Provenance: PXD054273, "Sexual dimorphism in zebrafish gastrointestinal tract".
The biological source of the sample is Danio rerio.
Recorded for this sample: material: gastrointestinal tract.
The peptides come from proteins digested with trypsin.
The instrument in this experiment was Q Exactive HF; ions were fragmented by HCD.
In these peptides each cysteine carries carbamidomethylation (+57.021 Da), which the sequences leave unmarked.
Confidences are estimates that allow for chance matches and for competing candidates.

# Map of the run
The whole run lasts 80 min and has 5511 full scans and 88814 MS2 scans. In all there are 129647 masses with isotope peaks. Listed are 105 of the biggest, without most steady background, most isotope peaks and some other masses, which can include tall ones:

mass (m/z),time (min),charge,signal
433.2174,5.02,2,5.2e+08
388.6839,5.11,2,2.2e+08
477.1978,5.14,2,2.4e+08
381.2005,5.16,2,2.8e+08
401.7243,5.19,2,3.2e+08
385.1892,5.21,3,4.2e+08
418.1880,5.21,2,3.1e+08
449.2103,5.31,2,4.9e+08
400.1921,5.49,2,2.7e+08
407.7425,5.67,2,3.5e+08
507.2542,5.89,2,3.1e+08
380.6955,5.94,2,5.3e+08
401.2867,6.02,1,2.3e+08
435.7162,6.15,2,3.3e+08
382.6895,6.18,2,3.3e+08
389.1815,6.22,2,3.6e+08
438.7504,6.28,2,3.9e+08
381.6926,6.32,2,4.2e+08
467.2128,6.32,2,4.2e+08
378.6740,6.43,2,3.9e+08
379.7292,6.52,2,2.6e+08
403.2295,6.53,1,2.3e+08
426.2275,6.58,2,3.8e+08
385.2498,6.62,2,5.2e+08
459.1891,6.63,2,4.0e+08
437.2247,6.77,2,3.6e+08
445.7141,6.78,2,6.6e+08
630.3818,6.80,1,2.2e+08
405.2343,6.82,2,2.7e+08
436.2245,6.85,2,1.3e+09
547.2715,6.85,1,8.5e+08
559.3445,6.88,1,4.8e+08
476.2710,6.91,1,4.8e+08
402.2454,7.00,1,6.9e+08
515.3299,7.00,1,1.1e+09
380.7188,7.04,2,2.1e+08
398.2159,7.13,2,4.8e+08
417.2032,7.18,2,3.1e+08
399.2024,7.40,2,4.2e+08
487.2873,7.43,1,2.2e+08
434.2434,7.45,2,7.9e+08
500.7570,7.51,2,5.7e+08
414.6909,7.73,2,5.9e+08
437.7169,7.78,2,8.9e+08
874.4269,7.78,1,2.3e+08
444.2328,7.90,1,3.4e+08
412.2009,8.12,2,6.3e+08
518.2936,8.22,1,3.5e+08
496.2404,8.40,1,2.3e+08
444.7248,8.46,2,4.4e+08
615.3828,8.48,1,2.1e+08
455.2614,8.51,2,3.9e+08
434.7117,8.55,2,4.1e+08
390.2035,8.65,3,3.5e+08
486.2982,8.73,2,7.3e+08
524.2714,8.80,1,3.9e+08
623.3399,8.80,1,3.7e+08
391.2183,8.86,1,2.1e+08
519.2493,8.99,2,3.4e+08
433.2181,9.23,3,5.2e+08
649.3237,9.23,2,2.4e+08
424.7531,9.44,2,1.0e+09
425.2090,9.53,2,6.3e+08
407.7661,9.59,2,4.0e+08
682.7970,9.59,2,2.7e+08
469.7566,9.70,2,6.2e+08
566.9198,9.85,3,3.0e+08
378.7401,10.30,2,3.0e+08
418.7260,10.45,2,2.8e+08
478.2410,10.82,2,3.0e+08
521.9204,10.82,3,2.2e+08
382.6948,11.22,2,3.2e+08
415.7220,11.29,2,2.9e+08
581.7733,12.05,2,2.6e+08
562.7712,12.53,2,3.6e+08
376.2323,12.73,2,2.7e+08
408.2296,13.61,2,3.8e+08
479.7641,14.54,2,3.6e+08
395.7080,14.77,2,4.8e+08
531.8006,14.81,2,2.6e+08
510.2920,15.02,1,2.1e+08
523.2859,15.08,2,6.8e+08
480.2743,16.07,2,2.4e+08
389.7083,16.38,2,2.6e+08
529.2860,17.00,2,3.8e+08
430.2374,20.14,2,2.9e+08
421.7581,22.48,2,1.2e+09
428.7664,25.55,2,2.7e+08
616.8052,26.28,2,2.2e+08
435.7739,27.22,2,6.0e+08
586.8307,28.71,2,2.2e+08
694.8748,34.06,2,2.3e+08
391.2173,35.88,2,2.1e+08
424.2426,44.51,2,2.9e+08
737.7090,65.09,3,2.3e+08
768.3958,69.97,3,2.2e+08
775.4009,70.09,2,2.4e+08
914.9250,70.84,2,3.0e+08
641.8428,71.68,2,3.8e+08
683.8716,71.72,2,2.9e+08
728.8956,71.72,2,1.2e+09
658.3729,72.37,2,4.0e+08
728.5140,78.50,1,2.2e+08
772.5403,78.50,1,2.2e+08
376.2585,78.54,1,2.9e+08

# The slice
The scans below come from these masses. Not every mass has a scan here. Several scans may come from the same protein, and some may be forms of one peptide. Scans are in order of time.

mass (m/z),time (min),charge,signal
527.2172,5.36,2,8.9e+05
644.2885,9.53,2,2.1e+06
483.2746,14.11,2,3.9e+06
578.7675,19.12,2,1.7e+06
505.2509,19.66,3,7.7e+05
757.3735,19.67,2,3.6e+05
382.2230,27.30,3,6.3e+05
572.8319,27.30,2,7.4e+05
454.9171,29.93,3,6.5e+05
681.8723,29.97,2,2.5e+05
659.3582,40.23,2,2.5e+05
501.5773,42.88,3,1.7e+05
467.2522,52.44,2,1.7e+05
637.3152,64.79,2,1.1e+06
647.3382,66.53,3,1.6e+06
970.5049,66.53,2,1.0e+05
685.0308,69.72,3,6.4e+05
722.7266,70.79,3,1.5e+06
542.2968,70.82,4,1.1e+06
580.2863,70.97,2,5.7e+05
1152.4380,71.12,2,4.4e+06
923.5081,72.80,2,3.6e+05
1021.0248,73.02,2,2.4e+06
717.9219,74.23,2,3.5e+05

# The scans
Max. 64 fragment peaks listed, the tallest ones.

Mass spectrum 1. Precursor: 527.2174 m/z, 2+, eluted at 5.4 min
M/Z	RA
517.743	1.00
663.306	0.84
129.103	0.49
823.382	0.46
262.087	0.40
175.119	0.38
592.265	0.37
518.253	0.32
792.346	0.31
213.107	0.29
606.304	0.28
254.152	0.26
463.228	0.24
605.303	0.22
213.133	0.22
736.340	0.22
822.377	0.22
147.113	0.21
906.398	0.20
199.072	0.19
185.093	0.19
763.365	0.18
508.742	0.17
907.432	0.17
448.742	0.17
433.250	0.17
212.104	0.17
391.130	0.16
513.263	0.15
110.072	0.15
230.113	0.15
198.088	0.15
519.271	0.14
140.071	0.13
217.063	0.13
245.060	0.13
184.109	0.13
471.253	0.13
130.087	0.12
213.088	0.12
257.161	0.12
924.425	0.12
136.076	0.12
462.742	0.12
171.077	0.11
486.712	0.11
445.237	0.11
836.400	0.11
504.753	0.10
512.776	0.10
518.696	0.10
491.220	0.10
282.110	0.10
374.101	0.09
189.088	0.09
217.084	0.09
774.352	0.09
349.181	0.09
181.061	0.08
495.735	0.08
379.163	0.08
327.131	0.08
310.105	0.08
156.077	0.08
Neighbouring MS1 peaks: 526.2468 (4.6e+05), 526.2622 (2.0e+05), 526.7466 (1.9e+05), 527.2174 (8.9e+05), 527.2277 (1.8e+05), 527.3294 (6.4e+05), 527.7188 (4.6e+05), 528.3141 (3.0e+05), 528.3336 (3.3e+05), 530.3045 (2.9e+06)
Top hit: M[+15.9949]NEAENSSR 0.99
From: Multidrug and toxin extrusion protein (slc47a3, X1WEU3)
Peak labels: 175.119 (y(1)), 349.181 (y(3)), 463.228 (y(4)), 592.265 (y(5)), 663.306 (y(6)), 792.346 (y(7)), 906.398 (y(8)), 262.087 (b(2)), 391.130 (b(3)), 774.352 (y(7)-H2O), 198.088 (b(2)-CH4SO), 245.060 (b(2)-NH3), 327.131 (b(3)-CH4SO), 374.101 (b(3)-NH3), 518.696 (p-NH3^2)

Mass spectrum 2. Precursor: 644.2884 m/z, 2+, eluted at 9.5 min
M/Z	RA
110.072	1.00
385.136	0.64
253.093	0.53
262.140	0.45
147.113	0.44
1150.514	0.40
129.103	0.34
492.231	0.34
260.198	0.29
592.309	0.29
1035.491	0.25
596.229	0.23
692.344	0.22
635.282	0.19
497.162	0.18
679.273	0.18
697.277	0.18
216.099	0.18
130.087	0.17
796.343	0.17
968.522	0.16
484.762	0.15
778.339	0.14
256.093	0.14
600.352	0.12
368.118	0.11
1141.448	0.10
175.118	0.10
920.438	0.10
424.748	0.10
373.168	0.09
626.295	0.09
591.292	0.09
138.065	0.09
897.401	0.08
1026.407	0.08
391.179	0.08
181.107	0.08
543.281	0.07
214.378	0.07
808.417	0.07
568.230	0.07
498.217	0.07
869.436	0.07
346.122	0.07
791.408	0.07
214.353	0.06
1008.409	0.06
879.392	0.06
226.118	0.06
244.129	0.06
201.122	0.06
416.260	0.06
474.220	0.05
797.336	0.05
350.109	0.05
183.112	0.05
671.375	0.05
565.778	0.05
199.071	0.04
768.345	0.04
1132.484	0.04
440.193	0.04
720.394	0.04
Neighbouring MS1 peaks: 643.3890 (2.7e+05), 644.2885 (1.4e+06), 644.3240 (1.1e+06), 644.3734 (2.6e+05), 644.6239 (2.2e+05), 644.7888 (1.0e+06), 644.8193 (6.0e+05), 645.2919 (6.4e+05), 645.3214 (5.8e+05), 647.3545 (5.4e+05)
Top hit: HDDEVTVTEDK 0.99
From: Large ribosomal subunit protein P1 (rplp1, Q6P5K5)
Peak labels: 147.113 (y(1)), 262.140 (y(2)), 391.179 (y(3)), 492.231 (y(4)), 591.292 (y(5)), 692.344 (y(6)), 791.408 (y(7)), 1035.491 (y(9)), 1150.514 (y(10)), 253.093 (b(2)), 368.118 (b(3)), 497.162 (b(4)), 596.229 (b(5)), 697.277 (b(6)), 796.343 (b(7)), 897.401 (b(8)), 1141.448 (b(10)), 129.103 (y(1)-H2O), 130.087 (y(1)-NH3), 244.129 (y(2)-H2O), 373.168 (y(3)-H2O), 474.220 (y(4)-H2O), 1132.484 (y(10)-H2O), 350.109 (b(3)-H2O), 679.273 (b(6)-H2O), 778.339 (b(7)-H2O), 879.392 (b(8)-H2O), 440.193 (b(8)-H2O^2), 1008.409 (b(9)-H2O), 635.282 (p-H2O^2), 183.112 (internal VT-H2O), 201.122 (internal VT), 346.122 (internal TED), 110.072 (H immonium)

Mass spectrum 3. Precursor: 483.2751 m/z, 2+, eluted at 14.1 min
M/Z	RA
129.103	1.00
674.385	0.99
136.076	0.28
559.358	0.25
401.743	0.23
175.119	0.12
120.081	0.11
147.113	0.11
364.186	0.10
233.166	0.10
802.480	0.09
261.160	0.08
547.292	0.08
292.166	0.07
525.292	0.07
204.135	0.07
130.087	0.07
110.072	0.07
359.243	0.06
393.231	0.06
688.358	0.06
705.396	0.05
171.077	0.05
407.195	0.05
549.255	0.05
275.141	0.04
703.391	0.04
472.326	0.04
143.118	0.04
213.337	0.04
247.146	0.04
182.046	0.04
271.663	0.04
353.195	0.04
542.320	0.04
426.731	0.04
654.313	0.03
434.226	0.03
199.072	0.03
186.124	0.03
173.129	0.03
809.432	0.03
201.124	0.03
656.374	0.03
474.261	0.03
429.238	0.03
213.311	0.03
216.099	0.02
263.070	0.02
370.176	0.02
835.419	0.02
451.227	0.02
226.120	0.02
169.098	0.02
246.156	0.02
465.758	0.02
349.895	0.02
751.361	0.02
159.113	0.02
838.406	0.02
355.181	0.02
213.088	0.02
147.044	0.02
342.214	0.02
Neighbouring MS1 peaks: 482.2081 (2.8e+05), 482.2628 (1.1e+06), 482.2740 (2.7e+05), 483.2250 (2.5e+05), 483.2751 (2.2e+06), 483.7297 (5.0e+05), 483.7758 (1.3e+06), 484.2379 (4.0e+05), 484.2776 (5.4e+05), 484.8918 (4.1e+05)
Top hit: YKDSILAR 0.99
From: Lysosome membrane protein 2c (scarb2c, A0AB13A953)
Peak labels: 175.119 (y(1)), 246.156 (y(2)), 359.243 (y(3)), 472.326 (y(4)), 559.358 (y(5)), 674.385 (y(6)), 802.480 (y(7)), 401.743 (y(7)^2), 292.166 (b(2)), 407.195 (b(3)), 342.214 (y(3)-NH3), 656.374 (y(6)-H2O), 393.231 (y(7)-NH3^2), 275.141 (b(2)-NH3), 173.129 (internal SI-CO), 201.124 (internal SI), 429.238 (internal DSIL), 136.076 (Y immonium)

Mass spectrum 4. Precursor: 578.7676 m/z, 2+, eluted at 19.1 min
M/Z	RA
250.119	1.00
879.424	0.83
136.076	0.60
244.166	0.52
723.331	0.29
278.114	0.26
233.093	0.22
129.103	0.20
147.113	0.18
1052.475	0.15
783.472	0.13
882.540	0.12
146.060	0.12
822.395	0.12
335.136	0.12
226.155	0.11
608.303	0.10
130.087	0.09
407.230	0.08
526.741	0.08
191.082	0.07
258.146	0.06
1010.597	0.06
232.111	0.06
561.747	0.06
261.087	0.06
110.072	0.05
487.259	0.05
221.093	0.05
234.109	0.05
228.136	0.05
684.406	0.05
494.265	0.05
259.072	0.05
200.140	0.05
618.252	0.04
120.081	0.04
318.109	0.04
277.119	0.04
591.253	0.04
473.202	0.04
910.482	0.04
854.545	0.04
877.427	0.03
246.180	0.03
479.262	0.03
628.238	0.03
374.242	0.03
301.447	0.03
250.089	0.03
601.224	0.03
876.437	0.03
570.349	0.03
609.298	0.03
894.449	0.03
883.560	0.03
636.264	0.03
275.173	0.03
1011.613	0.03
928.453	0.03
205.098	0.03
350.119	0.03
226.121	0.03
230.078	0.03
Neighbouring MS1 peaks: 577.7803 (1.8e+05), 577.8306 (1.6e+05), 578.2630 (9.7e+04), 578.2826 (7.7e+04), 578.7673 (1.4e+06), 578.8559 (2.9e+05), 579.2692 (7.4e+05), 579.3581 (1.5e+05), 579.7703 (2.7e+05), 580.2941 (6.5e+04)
Top hit: NYGVDNSYPK 0.99
From: Phosphoglucomutase-2 (pgm2, Q6NYE3)
Peak labels: 147.113 (y(1)), 244.166 (y(2)), 407.230 (y(3)), 494.265 (y(4)), 608.303 (y(5)), 723.331 (y(6)), 822.395 (y(7)), 879.424 (y(8)), 278.114 (b(2)), 335.136 (b(3)), 129.103 (y(1)-H2O), 130.087 (y(1)-NH3), 226.155 (y(2)-H2O), 261.087 (b(2)-NH3), 318.109 (b(3)-NH3), 250.119 (a(2)), 221.093 (internal YG), 230.078 (internal DN), 136.076 (Y immonium)

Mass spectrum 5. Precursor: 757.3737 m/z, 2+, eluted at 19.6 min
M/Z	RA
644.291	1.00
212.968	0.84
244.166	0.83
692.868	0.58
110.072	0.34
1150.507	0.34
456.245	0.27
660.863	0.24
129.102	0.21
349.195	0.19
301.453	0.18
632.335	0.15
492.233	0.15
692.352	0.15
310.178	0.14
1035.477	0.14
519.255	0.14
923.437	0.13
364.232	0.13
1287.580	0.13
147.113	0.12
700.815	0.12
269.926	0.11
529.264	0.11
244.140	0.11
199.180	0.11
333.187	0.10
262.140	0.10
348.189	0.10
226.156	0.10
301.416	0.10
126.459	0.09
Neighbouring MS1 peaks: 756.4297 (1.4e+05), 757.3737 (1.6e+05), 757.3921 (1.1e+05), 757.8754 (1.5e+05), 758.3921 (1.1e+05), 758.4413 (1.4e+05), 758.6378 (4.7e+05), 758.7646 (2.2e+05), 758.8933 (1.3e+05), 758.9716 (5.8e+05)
Relative to scan 2, the neutral mass is about 226.17 Da heavier. Shared peaks include scan 2's y(1), y(2), y(4), y(6), y(9) and y(10). Moved by the same mass: that scan's b(6) to 923.437 (b(8) here).
Top hit: ILHDDEVTVTEDK 0.99
From: Large ribosomal subunit protein P1 (rplp1, Q6P5K5)
Peak labels: 147.113 (y(1)), 262.140 (y(2)), 492.233 (y(4)), 692.352 (y(6)), 1035.477 (y(9)), 1150.507 (y(10)), 1287.580 (y(11)), 644.291 (y(11)^2), 364.232 (b(3)), 923.437 (b(8)), 129.102 (y(1)-H2O), 199.180 (a(2)), 110.072 (H immonium)

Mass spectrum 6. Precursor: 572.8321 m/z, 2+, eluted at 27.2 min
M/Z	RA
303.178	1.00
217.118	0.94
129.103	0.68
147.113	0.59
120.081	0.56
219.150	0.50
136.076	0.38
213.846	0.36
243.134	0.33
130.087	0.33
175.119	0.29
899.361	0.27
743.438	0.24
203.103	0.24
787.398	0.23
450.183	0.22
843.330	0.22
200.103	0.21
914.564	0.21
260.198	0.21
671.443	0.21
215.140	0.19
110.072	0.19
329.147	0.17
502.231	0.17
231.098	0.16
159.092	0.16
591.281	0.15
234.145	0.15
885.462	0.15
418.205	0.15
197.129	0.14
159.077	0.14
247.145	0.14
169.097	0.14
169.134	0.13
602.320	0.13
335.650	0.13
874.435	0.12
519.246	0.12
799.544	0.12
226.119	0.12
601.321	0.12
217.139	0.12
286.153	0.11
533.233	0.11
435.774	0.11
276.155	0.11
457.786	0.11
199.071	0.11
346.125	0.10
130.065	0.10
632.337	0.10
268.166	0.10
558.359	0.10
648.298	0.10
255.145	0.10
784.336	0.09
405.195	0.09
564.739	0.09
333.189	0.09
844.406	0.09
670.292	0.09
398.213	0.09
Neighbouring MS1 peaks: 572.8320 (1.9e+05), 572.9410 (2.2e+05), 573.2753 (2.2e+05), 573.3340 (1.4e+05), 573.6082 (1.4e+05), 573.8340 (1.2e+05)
Top hit: TEDKLNALIK 0.99
From: Large ribosomal subunit protein P1 (rplp1, Q6P5K5)
Peak labels: 147.113 (y(1)), 260.198 (y(2)), 558.359 (y(5)), 671.443 (y(6)), 799.544 (y(7)), 914.564 (y(8)), 457.786 (y(8)^2), 231.098 (b(2)), 346.125 (b(3)), 885.462 (b(8)), 129.103 (y(1)-H2O), 130.087 (y(1)-NH3), 203.103 (a(2))

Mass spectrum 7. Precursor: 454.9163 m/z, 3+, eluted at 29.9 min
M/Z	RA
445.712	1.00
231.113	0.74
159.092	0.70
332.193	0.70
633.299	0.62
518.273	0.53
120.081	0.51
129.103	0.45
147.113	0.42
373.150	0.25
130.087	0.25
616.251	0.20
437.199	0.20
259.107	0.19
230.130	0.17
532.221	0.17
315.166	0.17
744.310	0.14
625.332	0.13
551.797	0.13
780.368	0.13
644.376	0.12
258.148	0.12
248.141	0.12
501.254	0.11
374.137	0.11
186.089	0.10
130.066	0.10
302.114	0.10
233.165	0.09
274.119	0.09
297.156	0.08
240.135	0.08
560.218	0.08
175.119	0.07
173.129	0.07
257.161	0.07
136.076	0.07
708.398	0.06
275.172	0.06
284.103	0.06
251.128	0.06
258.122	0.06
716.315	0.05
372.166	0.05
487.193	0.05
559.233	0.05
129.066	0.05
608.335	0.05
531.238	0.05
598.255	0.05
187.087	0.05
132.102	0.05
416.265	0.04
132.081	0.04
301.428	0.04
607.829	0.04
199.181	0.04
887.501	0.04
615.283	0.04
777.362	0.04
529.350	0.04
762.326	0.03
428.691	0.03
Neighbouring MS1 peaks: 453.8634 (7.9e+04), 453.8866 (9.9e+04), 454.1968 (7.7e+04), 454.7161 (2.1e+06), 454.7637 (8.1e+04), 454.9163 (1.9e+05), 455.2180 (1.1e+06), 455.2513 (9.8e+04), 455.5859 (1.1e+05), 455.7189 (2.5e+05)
Top hit: IFTNDKDIIQR 0.90
From: Multidrug and toxin extrusion protein (slc47a3, X1WEU3)
Peak labels: 175.119 (y(1)), 416.265 (y(3)), 529.350 (y(4)), 644.376 (y(5)), 887.501 (y(7)), 551.797 (y(9)^2), 625.332 (y(10)^2), 233.165 (a(2)), 120.081 (F immonium)

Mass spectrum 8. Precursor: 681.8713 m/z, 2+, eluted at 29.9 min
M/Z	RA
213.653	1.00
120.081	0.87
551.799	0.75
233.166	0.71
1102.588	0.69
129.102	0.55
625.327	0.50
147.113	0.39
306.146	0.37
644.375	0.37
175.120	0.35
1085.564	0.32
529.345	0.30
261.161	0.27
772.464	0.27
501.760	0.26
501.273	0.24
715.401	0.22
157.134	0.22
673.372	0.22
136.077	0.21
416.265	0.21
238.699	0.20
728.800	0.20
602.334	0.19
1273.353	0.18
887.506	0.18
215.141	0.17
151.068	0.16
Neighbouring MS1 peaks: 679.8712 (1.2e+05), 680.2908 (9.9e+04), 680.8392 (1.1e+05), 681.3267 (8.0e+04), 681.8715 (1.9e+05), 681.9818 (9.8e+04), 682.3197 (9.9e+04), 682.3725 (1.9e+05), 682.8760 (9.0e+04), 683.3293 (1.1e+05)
Same neutral mass as scan 7, at another charge and at about the same time. The peaks in common include that scan's y(1), y(3), y(4), y(5), y(7), y(9)^2 and y(10)^2.
Top hit: IFTNDKDIIQR 0.99
From: Multidrug and toxin extrusion protein (slc47a3, X1WEU3)
Peak labels: 175.120 (y(1)), 416.265 (y(3)), 529.345 (y(4)), 644.375 (y(5)), 772.464 (y(6)), 887.506 (y(7)), 501.273 (y(8)^2), 1102.588 (y(9)), 551.799 (y(9)^2), 625.327 (y(10)^2), 261.161 (b(2)), 1085.564 (y(9)-NH3), 233.166 (a(2)), 673.372 (p-NH3^2), 120.081 (F immonium)

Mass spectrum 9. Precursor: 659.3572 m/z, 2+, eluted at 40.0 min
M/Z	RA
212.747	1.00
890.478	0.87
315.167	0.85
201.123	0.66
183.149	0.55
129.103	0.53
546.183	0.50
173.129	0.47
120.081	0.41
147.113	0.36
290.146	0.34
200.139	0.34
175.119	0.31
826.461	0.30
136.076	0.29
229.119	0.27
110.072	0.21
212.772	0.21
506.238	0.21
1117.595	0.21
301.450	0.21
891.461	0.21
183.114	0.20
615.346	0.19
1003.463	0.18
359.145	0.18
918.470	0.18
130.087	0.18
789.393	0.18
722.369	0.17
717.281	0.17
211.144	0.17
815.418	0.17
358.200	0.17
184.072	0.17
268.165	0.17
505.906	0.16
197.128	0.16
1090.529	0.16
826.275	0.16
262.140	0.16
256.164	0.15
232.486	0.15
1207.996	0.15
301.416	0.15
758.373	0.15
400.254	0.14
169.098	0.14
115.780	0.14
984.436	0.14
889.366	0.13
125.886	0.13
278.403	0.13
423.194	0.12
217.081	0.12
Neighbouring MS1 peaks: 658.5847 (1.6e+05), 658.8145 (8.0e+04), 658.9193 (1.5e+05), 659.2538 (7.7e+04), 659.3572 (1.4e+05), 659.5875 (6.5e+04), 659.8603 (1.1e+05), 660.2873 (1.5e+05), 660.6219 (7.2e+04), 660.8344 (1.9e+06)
Top hit: TVNIPAVTVM[+15.9949]EK 0.80
From: Lysosome membrane protein 2c (scarb2c, A0AB13A953), if the peptide is right
Peak labels: 147.113 (y(1)), 423.194 (y(3)), 722.369 (y(6)), 890.478 (y(8)), 1117.595 (y(10)), 201.123 (b(2)), 315.167 (b(3)), 129.103 (y(1)-H2O), 130.087 (y(1)-NH3), 183.114 (b(2)-H2O), 173.129 (a(2)), 268.165 (internal PAV)

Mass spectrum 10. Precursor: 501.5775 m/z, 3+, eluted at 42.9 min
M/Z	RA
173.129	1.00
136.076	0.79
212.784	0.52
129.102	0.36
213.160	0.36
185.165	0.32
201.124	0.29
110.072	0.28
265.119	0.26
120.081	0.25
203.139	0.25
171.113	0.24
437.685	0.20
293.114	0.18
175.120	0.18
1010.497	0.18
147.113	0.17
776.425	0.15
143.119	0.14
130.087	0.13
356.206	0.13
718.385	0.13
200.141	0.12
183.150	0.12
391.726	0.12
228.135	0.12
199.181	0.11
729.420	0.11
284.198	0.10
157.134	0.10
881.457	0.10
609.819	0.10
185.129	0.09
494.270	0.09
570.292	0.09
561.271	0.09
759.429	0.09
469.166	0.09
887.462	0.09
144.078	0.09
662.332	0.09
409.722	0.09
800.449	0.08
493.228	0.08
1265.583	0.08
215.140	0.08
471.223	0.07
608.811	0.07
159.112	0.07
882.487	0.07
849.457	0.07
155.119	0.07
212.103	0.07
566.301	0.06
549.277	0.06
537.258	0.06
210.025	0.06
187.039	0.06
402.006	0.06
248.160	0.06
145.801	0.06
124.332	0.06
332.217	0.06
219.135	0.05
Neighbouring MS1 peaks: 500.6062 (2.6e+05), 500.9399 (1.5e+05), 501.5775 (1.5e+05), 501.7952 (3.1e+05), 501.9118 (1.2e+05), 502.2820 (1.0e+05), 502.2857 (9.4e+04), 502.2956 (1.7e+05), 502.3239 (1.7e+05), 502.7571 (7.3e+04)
Top hit: SIYEEYGYHITK 0.99
From: Phosphoglucomutase-2 (pgm2, Q6NYE3)
Peak labels: 147.113 (y(1)), 248.160 (y(2)), 718.385 (y(6)), 881.457 (y(7)), 1010.497 (y(8)), 201.124 (b(2)), 493.228 (b(4)), 129.102 (y(1)-H2O), 130.087 (y(1)-NH3), 561.271 (y(9)-H2O^2), 173.129 (a(2)), 110.072 (H immonium), 136.076 (Y immonium)

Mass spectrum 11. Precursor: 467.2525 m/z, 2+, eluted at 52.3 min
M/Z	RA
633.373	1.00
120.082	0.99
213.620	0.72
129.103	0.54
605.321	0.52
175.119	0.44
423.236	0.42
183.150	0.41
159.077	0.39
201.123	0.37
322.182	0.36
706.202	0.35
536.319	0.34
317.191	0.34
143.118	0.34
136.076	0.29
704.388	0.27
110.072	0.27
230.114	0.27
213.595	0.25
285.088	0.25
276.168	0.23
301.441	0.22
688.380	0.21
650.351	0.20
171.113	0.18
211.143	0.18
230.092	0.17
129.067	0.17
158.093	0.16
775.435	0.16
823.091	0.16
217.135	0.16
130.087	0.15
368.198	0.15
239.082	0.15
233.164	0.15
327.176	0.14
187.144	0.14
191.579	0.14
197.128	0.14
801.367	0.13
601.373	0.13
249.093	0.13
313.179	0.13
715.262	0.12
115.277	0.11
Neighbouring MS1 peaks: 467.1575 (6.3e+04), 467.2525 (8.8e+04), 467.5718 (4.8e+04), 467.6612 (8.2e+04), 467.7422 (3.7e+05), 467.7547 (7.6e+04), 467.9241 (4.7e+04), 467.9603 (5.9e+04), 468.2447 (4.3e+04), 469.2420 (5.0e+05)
Top hit: TGAVWLMR 0.95
From: UDP-glucuronosyltransferase (ugt1b2, D3XD61)
Peak labels: 175.119 (y(1)), 605.321 (y(4)), 704.388 (y(5)), 775.435 (y(6)), 159.077 (b(2)), 230.114 (b(3)), 158.093 (y(1)-NH3)

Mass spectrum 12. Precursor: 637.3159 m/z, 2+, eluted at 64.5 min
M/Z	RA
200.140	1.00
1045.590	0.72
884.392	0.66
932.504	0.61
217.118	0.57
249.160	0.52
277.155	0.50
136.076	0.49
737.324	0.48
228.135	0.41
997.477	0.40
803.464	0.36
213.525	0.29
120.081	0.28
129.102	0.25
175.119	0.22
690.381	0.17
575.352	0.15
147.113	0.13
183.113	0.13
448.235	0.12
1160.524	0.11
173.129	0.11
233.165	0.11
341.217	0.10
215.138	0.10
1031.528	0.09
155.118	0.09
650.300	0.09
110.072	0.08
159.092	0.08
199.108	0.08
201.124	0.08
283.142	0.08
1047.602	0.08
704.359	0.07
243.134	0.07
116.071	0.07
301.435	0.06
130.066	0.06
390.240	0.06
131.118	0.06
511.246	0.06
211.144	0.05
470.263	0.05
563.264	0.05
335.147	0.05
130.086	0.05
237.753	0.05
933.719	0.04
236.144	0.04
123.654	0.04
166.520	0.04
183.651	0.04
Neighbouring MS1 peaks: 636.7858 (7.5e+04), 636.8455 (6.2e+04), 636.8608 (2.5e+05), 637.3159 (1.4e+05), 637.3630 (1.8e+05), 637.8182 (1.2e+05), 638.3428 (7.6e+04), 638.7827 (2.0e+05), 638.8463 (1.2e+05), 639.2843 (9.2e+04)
Top hit: LYIFSSDLCR 0.99
From: Lysosome membrane protein 2c (scarb2c, A0AB13A953)
Peak labels: 175.119 (y(1)), 335.147 (y(2)), 448.235 (y(3)), 563.264 (y(4)), 650.300 (y(5)), 737.324 (y(6)), 884.392 (y(7)), 997.477 (y(8)), 277.155 (b(2)), 390.240 (b(3)), 249.160 (a(2)), 120.081 (F immonium), 136.076 (Y immonium)

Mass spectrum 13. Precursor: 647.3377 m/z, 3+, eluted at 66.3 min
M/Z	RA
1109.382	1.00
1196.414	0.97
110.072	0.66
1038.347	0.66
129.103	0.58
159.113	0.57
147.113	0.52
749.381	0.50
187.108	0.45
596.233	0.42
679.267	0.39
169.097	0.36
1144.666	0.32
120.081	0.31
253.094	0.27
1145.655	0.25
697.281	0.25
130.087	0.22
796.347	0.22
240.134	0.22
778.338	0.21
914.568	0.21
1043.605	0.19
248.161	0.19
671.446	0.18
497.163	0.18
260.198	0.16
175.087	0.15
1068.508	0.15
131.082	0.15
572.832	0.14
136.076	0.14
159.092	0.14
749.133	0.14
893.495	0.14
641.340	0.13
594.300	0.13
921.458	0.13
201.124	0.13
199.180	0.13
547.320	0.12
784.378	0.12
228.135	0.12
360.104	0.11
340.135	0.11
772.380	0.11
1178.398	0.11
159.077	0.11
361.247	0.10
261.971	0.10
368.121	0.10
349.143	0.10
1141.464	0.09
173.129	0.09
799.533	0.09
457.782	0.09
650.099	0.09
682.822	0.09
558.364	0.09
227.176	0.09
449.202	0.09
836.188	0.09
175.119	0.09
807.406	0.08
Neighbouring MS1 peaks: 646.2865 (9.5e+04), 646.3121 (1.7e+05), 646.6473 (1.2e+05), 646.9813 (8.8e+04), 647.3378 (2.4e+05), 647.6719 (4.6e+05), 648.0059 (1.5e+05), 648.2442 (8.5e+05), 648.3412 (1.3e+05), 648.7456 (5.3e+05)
Compared with scan 2, the neutral mass is about 652.43 Da heavier. Recurring here: scan 2's b(2), b(3), b(4), b(5), b(6), b(7), b(10) and y(1). Shifted by that mass: that scan's y(2) to 914.568 (y(8) here), y(3) to 1043.605 (y(9) here), y(4) to 1144.666 (y(10) here).
Top hit: HDDEVTVTEDKLNALIK 0.99
From: Large ribosomal subunit protein P1 (rplp1, Q6P5K5)
Peak labels: 147.113 (y(1)), 260.198 (y(2)), 558.364 (y(5)), 671.446 (y(6)), 799.533 (y(7)), 914.568 (y(8)), 457.782 (y(8)^2), 1043.605 (y(9)), 1144.666 (y(10)), 572.832 (y(10)^2), 253.094 (b(2)), 368.121 (b(3)), 497.163 (b(4)), 596.233 (b(5)), 697.281 (b(6)), 349.143 (b(6)^2), 796.347 (b(7)), 449.202 (b(8)^2), 1141.464 (b(10)), 129.103 (y(1)-H2O), 130.087 (y(1)-NH3), 679.267 (b(6)-H2O), 340.135 (b(6)-H2O^2), 778.338 (b(7)-H2O), 682.822 (b(12)-H2O^2), 641.340 (p-H2O^3), 360.104 (internal DDE), 110.072 (H immonium)

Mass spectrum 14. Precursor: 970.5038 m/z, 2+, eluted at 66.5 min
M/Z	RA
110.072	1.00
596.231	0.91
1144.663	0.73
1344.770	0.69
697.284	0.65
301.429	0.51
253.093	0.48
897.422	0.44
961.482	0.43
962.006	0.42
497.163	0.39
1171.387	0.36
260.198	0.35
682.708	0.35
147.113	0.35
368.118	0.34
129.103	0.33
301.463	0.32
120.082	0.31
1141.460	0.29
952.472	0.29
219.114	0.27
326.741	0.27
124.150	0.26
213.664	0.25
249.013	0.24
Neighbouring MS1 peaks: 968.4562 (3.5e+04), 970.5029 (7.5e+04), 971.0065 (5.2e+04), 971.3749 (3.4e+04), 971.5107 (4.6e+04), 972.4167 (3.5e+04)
The same neutral mass as scan 13, in a different charge state and at about the same time. The peaks in common include scan 13's b(3), b(4), b(5), b(6), b(10), y(1), y(2) and y(10).
Top hit: HDDEVTVTEDKLNALIK 0.99
From: Large ribosomal subunit protein P1 (rplp1, Q6P5K5)
Peak labels: 147.113 (y(1)), 260.198 (y(2)), 1144.663 (y(10)), 1344.770 (y(12)), 253.093 (b(2)), 368.118 (b(3)), 497.163 (b(4)), 596.231 (b(5)), 697.284 (b(6)), 1141.460 (b(10)), 129.103 (y(1)-H2O), 961.482 (p-H2O^2), 962.006 (p-NH3^2), 110.072 (H immonium)

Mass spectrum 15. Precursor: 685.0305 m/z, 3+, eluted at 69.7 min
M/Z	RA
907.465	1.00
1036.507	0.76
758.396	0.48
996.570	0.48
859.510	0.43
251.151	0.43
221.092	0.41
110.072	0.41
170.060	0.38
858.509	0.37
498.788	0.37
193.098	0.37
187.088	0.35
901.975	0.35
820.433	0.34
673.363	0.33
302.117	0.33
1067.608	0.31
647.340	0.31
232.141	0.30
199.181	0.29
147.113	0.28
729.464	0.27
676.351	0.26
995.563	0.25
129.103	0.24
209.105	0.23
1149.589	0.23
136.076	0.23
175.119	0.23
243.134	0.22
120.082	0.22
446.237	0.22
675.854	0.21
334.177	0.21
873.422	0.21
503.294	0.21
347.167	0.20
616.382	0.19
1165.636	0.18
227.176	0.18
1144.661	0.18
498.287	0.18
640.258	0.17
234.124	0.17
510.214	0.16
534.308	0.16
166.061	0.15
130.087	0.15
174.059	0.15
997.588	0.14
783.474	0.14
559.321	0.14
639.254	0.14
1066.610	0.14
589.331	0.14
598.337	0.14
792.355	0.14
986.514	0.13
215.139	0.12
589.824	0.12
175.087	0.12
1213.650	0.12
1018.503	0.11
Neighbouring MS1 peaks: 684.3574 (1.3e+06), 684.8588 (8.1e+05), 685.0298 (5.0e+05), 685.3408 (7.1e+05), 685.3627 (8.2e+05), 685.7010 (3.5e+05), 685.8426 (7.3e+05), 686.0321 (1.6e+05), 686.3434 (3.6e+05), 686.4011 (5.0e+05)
Top hit: LHDDEVTVTEDKLNALIK 0.60
From: Large ribosomal subunit protein P1 (rplp1, Q6P5K5), if the peptide is right
Peak labels: 147.113 (y(1)), 1144.661 (y(10)), 901.975 (y(16)^2), 647.340 (y(17)^3), 251.151 (b(2)), 129.103 (y(1)-H2O), 130.087 (y(1)-NH3), 792.355 (b(7)-H2O), 110.072 (H immonium)

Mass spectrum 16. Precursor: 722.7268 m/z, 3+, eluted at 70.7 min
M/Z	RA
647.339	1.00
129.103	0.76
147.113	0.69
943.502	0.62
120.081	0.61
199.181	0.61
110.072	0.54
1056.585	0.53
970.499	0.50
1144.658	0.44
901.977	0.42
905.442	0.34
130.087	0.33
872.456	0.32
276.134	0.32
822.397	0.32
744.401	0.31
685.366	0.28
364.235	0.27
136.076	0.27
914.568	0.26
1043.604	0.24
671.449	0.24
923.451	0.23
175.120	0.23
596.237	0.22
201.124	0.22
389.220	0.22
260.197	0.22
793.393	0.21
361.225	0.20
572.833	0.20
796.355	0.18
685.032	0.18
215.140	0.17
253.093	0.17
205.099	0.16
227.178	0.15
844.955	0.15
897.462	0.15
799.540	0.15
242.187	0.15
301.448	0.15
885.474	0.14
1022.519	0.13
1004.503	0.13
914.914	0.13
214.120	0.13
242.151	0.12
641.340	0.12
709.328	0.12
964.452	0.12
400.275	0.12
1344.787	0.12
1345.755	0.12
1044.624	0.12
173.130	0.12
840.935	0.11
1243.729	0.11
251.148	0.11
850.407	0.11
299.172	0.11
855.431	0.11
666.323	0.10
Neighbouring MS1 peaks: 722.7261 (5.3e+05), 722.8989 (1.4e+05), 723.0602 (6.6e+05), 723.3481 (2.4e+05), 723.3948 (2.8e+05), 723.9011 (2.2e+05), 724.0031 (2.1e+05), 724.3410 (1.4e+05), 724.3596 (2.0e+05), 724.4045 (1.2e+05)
Against scan 14, this peptide measures about 226.17 Da heavier. Recurring here: scan 14's y(1), y(2), y(10) and y(12). Shifted by that mass: scan 14's b(5) to 822.397 (b(7) here), b(6) to 923.451 (b(8) here).
Top hit: ILHDDEVTVTEDKLNALIK 0.99
From: Large ribosomal subunit protein P1 (rplp1, Q6P5K5)
Peak labels: 147.113 (y(1)), 260.197 (y(2)), 671.449 (y(6)), 799.540 (y(7)), 400.275 (y(7)^2), 914.568 (y(8)), 1043.604 (y(9)), 1144.658 (y(10)), 572.833 (y(10)^2), 1243.729 (y(11)), 1344.787 (y(12)), 901.977 (y(16)^2), 970.499 (y(17)^2), 647.339 (y(17)^3), 685.032 (y(18)^3), 227.178 (b(2)), 364.235 (b(3)), 822.397 (b(7)), 923.451 (b(8)), 1022.519 (b(9)), 897.462 (b(16)^2), 129.103 (y(1)-H2O), 130.087 (y(1)-NH3), 242.187 (y(2)-H2O), 905.442 (b(8)-H2O), 1004.503 (b(9)-H2O), 199.181 (a(2)), 173.130 (internal VT-CO), 201.124 (internal VT), 253.093 (internal HD), 299.172 (internal LNA), 110.072 (H immonium), 685.366 (y(18)^3 M+1)

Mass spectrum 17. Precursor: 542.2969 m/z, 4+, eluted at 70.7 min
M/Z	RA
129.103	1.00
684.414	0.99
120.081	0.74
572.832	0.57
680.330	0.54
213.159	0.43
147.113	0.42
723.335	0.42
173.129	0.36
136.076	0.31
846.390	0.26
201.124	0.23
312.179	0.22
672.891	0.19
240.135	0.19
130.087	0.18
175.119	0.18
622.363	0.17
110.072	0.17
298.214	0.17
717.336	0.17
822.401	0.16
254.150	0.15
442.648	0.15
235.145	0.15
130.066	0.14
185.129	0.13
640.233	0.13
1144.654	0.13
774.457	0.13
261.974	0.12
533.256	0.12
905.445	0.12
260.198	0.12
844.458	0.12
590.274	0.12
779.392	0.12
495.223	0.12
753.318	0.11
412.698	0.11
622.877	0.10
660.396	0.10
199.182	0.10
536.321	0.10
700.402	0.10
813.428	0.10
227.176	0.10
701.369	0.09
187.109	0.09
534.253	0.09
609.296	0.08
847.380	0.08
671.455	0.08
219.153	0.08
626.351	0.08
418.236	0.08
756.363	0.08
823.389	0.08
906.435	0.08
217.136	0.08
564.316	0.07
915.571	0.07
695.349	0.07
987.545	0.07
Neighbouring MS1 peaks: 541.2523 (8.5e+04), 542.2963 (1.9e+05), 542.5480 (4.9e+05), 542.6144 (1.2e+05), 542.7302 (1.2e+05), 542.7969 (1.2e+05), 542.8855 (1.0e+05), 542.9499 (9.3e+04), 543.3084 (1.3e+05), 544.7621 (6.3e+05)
The same neutral mass as scan 16, at another charge and at about the same time. Recurring here: that scan's b(2), b(7), y(1), y(2), y(6), y(10) and y(10)^2.
Top hit: ILHDDEVTVTEDKLNALIK 0.99
From: Large ribosomal subunit protein P1 (rplp1, Q6P5K5)
Peak labels: 147.113 (y(1)), 260.198 (y(2)), 671.455 (y(6)), 1144.654 (y(10)), 572.832 (y(10)^2), 622.363 (y(11)^2), 672.891 (y(12)^2), 844.458 (y(15)^2), 227.176 (b(2)), 240.135 (b(4)^2), 723.335 (b(6)), 822.401 (b(7)), 129.103 (y(1)-H2O), 130.087 (y(1)-NH3), 564.316 (y(10)-NH3^2), 905.445 (b(8)-H2O), 199.182 (a(2)), 298.214 (internal ALI), 110.072 (H immonium)

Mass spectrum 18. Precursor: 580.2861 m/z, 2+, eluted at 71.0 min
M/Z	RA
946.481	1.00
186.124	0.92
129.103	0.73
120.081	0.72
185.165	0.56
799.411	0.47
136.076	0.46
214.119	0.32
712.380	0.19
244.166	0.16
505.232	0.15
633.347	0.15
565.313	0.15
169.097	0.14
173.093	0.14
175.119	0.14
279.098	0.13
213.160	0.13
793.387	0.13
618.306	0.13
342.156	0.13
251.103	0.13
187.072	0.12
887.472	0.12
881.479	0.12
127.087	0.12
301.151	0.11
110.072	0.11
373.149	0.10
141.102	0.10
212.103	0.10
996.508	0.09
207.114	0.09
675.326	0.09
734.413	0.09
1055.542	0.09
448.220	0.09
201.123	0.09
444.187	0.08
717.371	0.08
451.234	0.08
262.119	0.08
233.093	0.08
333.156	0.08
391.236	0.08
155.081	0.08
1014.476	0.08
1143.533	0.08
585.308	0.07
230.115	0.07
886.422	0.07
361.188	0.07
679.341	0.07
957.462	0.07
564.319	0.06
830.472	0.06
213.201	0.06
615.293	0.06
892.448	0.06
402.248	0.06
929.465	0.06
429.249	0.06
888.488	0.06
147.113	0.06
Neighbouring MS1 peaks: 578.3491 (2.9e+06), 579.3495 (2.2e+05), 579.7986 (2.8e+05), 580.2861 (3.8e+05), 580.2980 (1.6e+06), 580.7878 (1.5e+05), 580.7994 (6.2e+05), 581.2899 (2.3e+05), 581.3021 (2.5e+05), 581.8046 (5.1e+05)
Top hit: YDFTLEFPK 0.90
From: UDP-glucuronosyltransferase (ugt1b2, D3XD61)
Peak labels: 147.113 (y(1)), 244.166 (y(2)), 391.236 (y(3)), 734.413 (y(6)), 881.479 (y(7)), 996.508 (y(8)), 279.098 (b(2)), 129.103 (y(1)-H2O), 251.103 (a(2)), 120.081 (F immonium), 136.076 (Y immonium)

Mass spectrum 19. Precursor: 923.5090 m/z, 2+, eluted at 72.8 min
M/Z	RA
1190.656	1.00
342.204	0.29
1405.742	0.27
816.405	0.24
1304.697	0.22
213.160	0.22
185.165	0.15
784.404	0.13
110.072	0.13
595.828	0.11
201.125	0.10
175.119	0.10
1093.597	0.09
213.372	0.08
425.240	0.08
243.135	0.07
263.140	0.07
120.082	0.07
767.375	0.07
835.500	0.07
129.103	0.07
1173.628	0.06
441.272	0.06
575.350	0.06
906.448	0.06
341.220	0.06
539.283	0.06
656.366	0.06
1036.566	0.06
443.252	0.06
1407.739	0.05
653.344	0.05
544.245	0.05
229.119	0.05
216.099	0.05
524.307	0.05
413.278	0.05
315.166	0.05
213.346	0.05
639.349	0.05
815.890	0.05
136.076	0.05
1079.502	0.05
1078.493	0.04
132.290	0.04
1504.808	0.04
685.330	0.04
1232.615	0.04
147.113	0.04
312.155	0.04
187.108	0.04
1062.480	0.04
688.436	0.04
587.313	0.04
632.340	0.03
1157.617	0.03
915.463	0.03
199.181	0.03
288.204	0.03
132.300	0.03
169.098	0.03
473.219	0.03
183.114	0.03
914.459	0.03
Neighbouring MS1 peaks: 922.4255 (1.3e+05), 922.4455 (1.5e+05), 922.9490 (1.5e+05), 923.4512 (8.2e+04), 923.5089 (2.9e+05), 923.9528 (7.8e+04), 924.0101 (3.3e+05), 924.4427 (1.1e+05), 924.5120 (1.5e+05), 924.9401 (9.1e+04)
Top hit: VLEVTNPGNSFLSTVIR 0.99
From: UDP-glucuronosyltransferase (ugt1b2, D3XD61)
Peak labels: 175.119 (y(1)), 288.204 (y(2)), 575.350 (y(5)), 688.436 (y(6)), 835.500 (y(7)), 1036.566 (y(9)), 1093.597 (y(10)), 1190.656 (y(11)), 595.828 (y(11)^2), 1304.697 (y(12)), 1405.742 (y(13)), 1504.808 (y(14)), 213.160 (b(2)), 342.204 (b(3)), 441.272 (b(4)), 656.366 (b(6)), 1173.628 (y(11)-NH3), 587.313 (y(11)-NH3^2), 524.307 (b(5)-H2O), 185.165 (a(2)), 413.278 (a(4)), 183.114 (internal VT-H2O), 201.125 (internal VT), 216.099 (internal TN), 229.119 (internal EV), 243.135 (internal LE), 315.166 (internal VTN), 443.252 (internal LEVT), 120.082 (F immonium)

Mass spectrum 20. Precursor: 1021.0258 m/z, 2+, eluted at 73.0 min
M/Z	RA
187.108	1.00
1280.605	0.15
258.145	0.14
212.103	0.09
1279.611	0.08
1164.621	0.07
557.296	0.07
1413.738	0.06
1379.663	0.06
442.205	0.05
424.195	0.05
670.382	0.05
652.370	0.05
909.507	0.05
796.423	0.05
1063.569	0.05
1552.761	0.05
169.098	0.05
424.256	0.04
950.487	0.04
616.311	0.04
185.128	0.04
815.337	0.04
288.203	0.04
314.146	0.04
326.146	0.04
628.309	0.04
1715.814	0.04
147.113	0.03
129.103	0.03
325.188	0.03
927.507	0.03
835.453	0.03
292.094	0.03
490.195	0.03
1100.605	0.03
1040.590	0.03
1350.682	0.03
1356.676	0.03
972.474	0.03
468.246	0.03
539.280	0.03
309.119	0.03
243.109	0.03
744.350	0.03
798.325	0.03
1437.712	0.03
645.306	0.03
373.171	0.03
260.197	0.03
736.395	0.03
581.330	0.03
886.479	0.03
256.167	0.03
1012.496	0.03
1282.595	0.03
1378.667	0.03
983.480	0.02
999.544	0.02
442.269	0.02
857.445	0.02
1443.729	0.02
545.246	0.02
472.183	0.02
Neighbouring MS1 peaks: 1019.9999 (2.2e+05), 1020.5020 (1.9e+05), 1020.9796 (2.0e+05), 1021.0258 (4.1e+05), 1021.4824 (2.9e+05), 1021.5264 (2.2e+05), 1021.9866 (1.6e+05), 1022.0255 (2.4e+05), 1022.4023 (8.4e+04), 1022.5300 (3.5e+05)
Top hit: ALASVDIGSLICNVGAGGGAAPA 0.90
From: Large ribosomal subunit protein P1 (rplp1, Q6P5K5)
Peak labels: 187.108 (y(2)), 258.145 (y(3)), 628.309 (y(9)), 185.128 (b(2)), 256.167 (b(3)), 442.269 (b(5)), 557.296 (b(6)), 670.382 (b(7)), 927.507 (b(10)), 1040.590 (b(11)), 1413.738 (b(14)), 169.098 (y(2)-H2O), 325.188 (b(4)-H2O), 424.256 (b(5)-H2O), 539.280 (b(6)-H2O), 652.370 (b(7)-H2O), 796.423 (b(9)-H2O), 909.507 (b(10)-H2O), 1012.496 (p-NH3^2), 243.109 (internal GAGG), 373.171 (internal ASVD)

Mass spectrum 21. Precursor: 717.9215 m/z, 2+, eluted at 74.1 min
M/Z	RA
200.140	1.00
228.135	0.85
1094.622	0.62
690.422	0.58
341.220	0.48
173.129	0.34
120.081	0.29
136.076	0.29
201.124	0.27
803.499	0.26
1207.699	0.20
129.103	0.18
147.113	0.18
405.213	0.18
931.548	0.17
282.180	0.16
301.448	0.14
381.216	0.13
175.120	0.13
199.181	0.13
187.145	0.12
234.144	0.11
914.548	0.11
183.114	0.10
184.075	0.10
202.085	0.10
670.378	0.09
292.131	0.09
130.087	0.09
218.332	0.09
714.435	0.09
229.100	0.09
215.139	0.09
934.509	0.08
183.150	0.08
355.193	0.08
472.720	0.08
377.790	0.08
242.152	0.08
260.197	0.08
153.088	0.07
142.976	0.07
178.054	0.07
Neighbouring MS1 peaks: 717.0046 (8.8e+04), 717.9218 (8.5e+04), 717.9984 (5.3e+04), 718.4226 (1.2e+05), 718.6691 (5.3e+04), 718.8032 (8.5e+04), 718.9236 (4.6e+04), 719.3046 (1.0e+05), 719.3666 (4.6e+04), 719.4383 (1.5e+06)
Top hit: NLIYQLPVIFSK 0.99
From: EH domain-containing protein 2b (ehd2b, Q6P3J7)
Peak labels: 147.113 (y(1)), 234.144 (y(2)), 381.216 (y(3)), 690.422 (y(6)), 803.499 (y(7)), 931.548 (y(8)), 1094.622 (y(9)), 1207.699 (y(10)), 228.135 (b(2)), 341.220 (b(3)), 129.103 (y(1)-H2O), 130.087 (y(1)-NH3), 914.548 (y(8)-NH3), 200.140 (a(2)), 242.152 (internal QL), 292.131 (internal YQ), 405.213 (internal IYQ), 120.081 (F immonium), 136.076 (Y immonium)

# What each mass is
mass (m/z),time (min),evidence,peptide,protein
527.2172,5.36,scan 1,M[+15.9949]NEAENSSR,slc47a3
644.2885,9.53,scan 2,HDDEVTVTEDK,rplp1
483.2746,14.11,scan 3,YKDSILAR,scarb2c
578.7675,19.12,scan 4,NYGVDNSYPK,pgm2
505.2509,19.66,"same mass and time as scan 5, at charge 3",ILHDDEVTVTEDK,rplp1
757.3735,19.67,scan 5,ILHDDEVTVTEDK,rplp1
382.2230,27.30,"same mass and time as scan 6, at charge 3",TEDKLNALIK,rplp1
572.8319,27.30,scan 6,TEDKLNALIK,rplp1
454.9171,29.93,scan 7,IFTNDKDIIQR,slc47a3
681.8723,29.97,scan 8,IFTNDKDIIQR,slc47a3
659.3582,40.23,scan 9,TVNIPAVTVM[+15.9949]EK (uncertain),"scarb2c, if the peptide is right"
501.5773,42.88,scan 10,SIYEEYGYHITK,pgm2
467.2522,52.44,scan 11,TGAVWLMR,ugt1b2
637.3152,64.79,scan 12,LYIFSSDLCR,scarb2c
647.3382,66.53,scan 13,HDDEVTVTEDKLNALIK,rplp1
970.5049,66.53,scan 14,HDDEVTVTEDKLNALIK,rplp1
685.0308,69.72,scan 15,LHDDEVTVTEDKLNALIK (uncertain),"rplp1, if the peptide is right"
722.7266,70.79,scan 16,ILHDDEVTVTEDKLNALIK,rplp1
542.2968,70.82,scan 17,ILHDDEVTVTEDKLNALIK,rplp1
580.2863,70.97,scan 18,YDFTLEFPK,ugt1b2
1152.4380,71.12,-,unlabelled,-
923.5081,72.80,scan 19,VLEVTNPGNSFLSTVIR,ugt1b2
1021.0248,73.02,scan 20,ALASVDIGSLICNVGAGGGAAPA,rplp1
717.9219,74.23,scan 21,NLIYQLPVIFSK,ehd2b

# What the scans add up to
- Scans 1, 7 and 8: 2 peptides of Multidrug and toxin extrusion protein (slc47a3, X1WEU3). These scans cover residues 5-13 and 361-371 of its 548 residues.
- Scans 2, 5, 6, 13, 14, 16, 17 and 20: 6 peptides of Large ribosomal subunit protein P1 (rplp1, Q6P5K5). These scans cover residues 15-33 and 50-72 of its 113 residues. Scan 15 may belong here too.
- Scans 3 and 12: 2 peptides of Lysosome membrane protein 2c (scarb2c, A0AB13A953). These scans cover residues 148-155 and 265-274 of its 478 residues. Scan 9 may belong here too.
- Scans 4 and 10: 2 peptides of Phosphoglucomutase-2 (pgm2, Q6NYE3). These scans cover residues 466-477 and 498-507 of its 611 residues.
- Scans 11, 18 and 19: 3 peptides of UDP-glucuronosyltransferase (ugt1b2, D3XD61). These scans cover residues 99-115 and 254-270 of its 531 residues.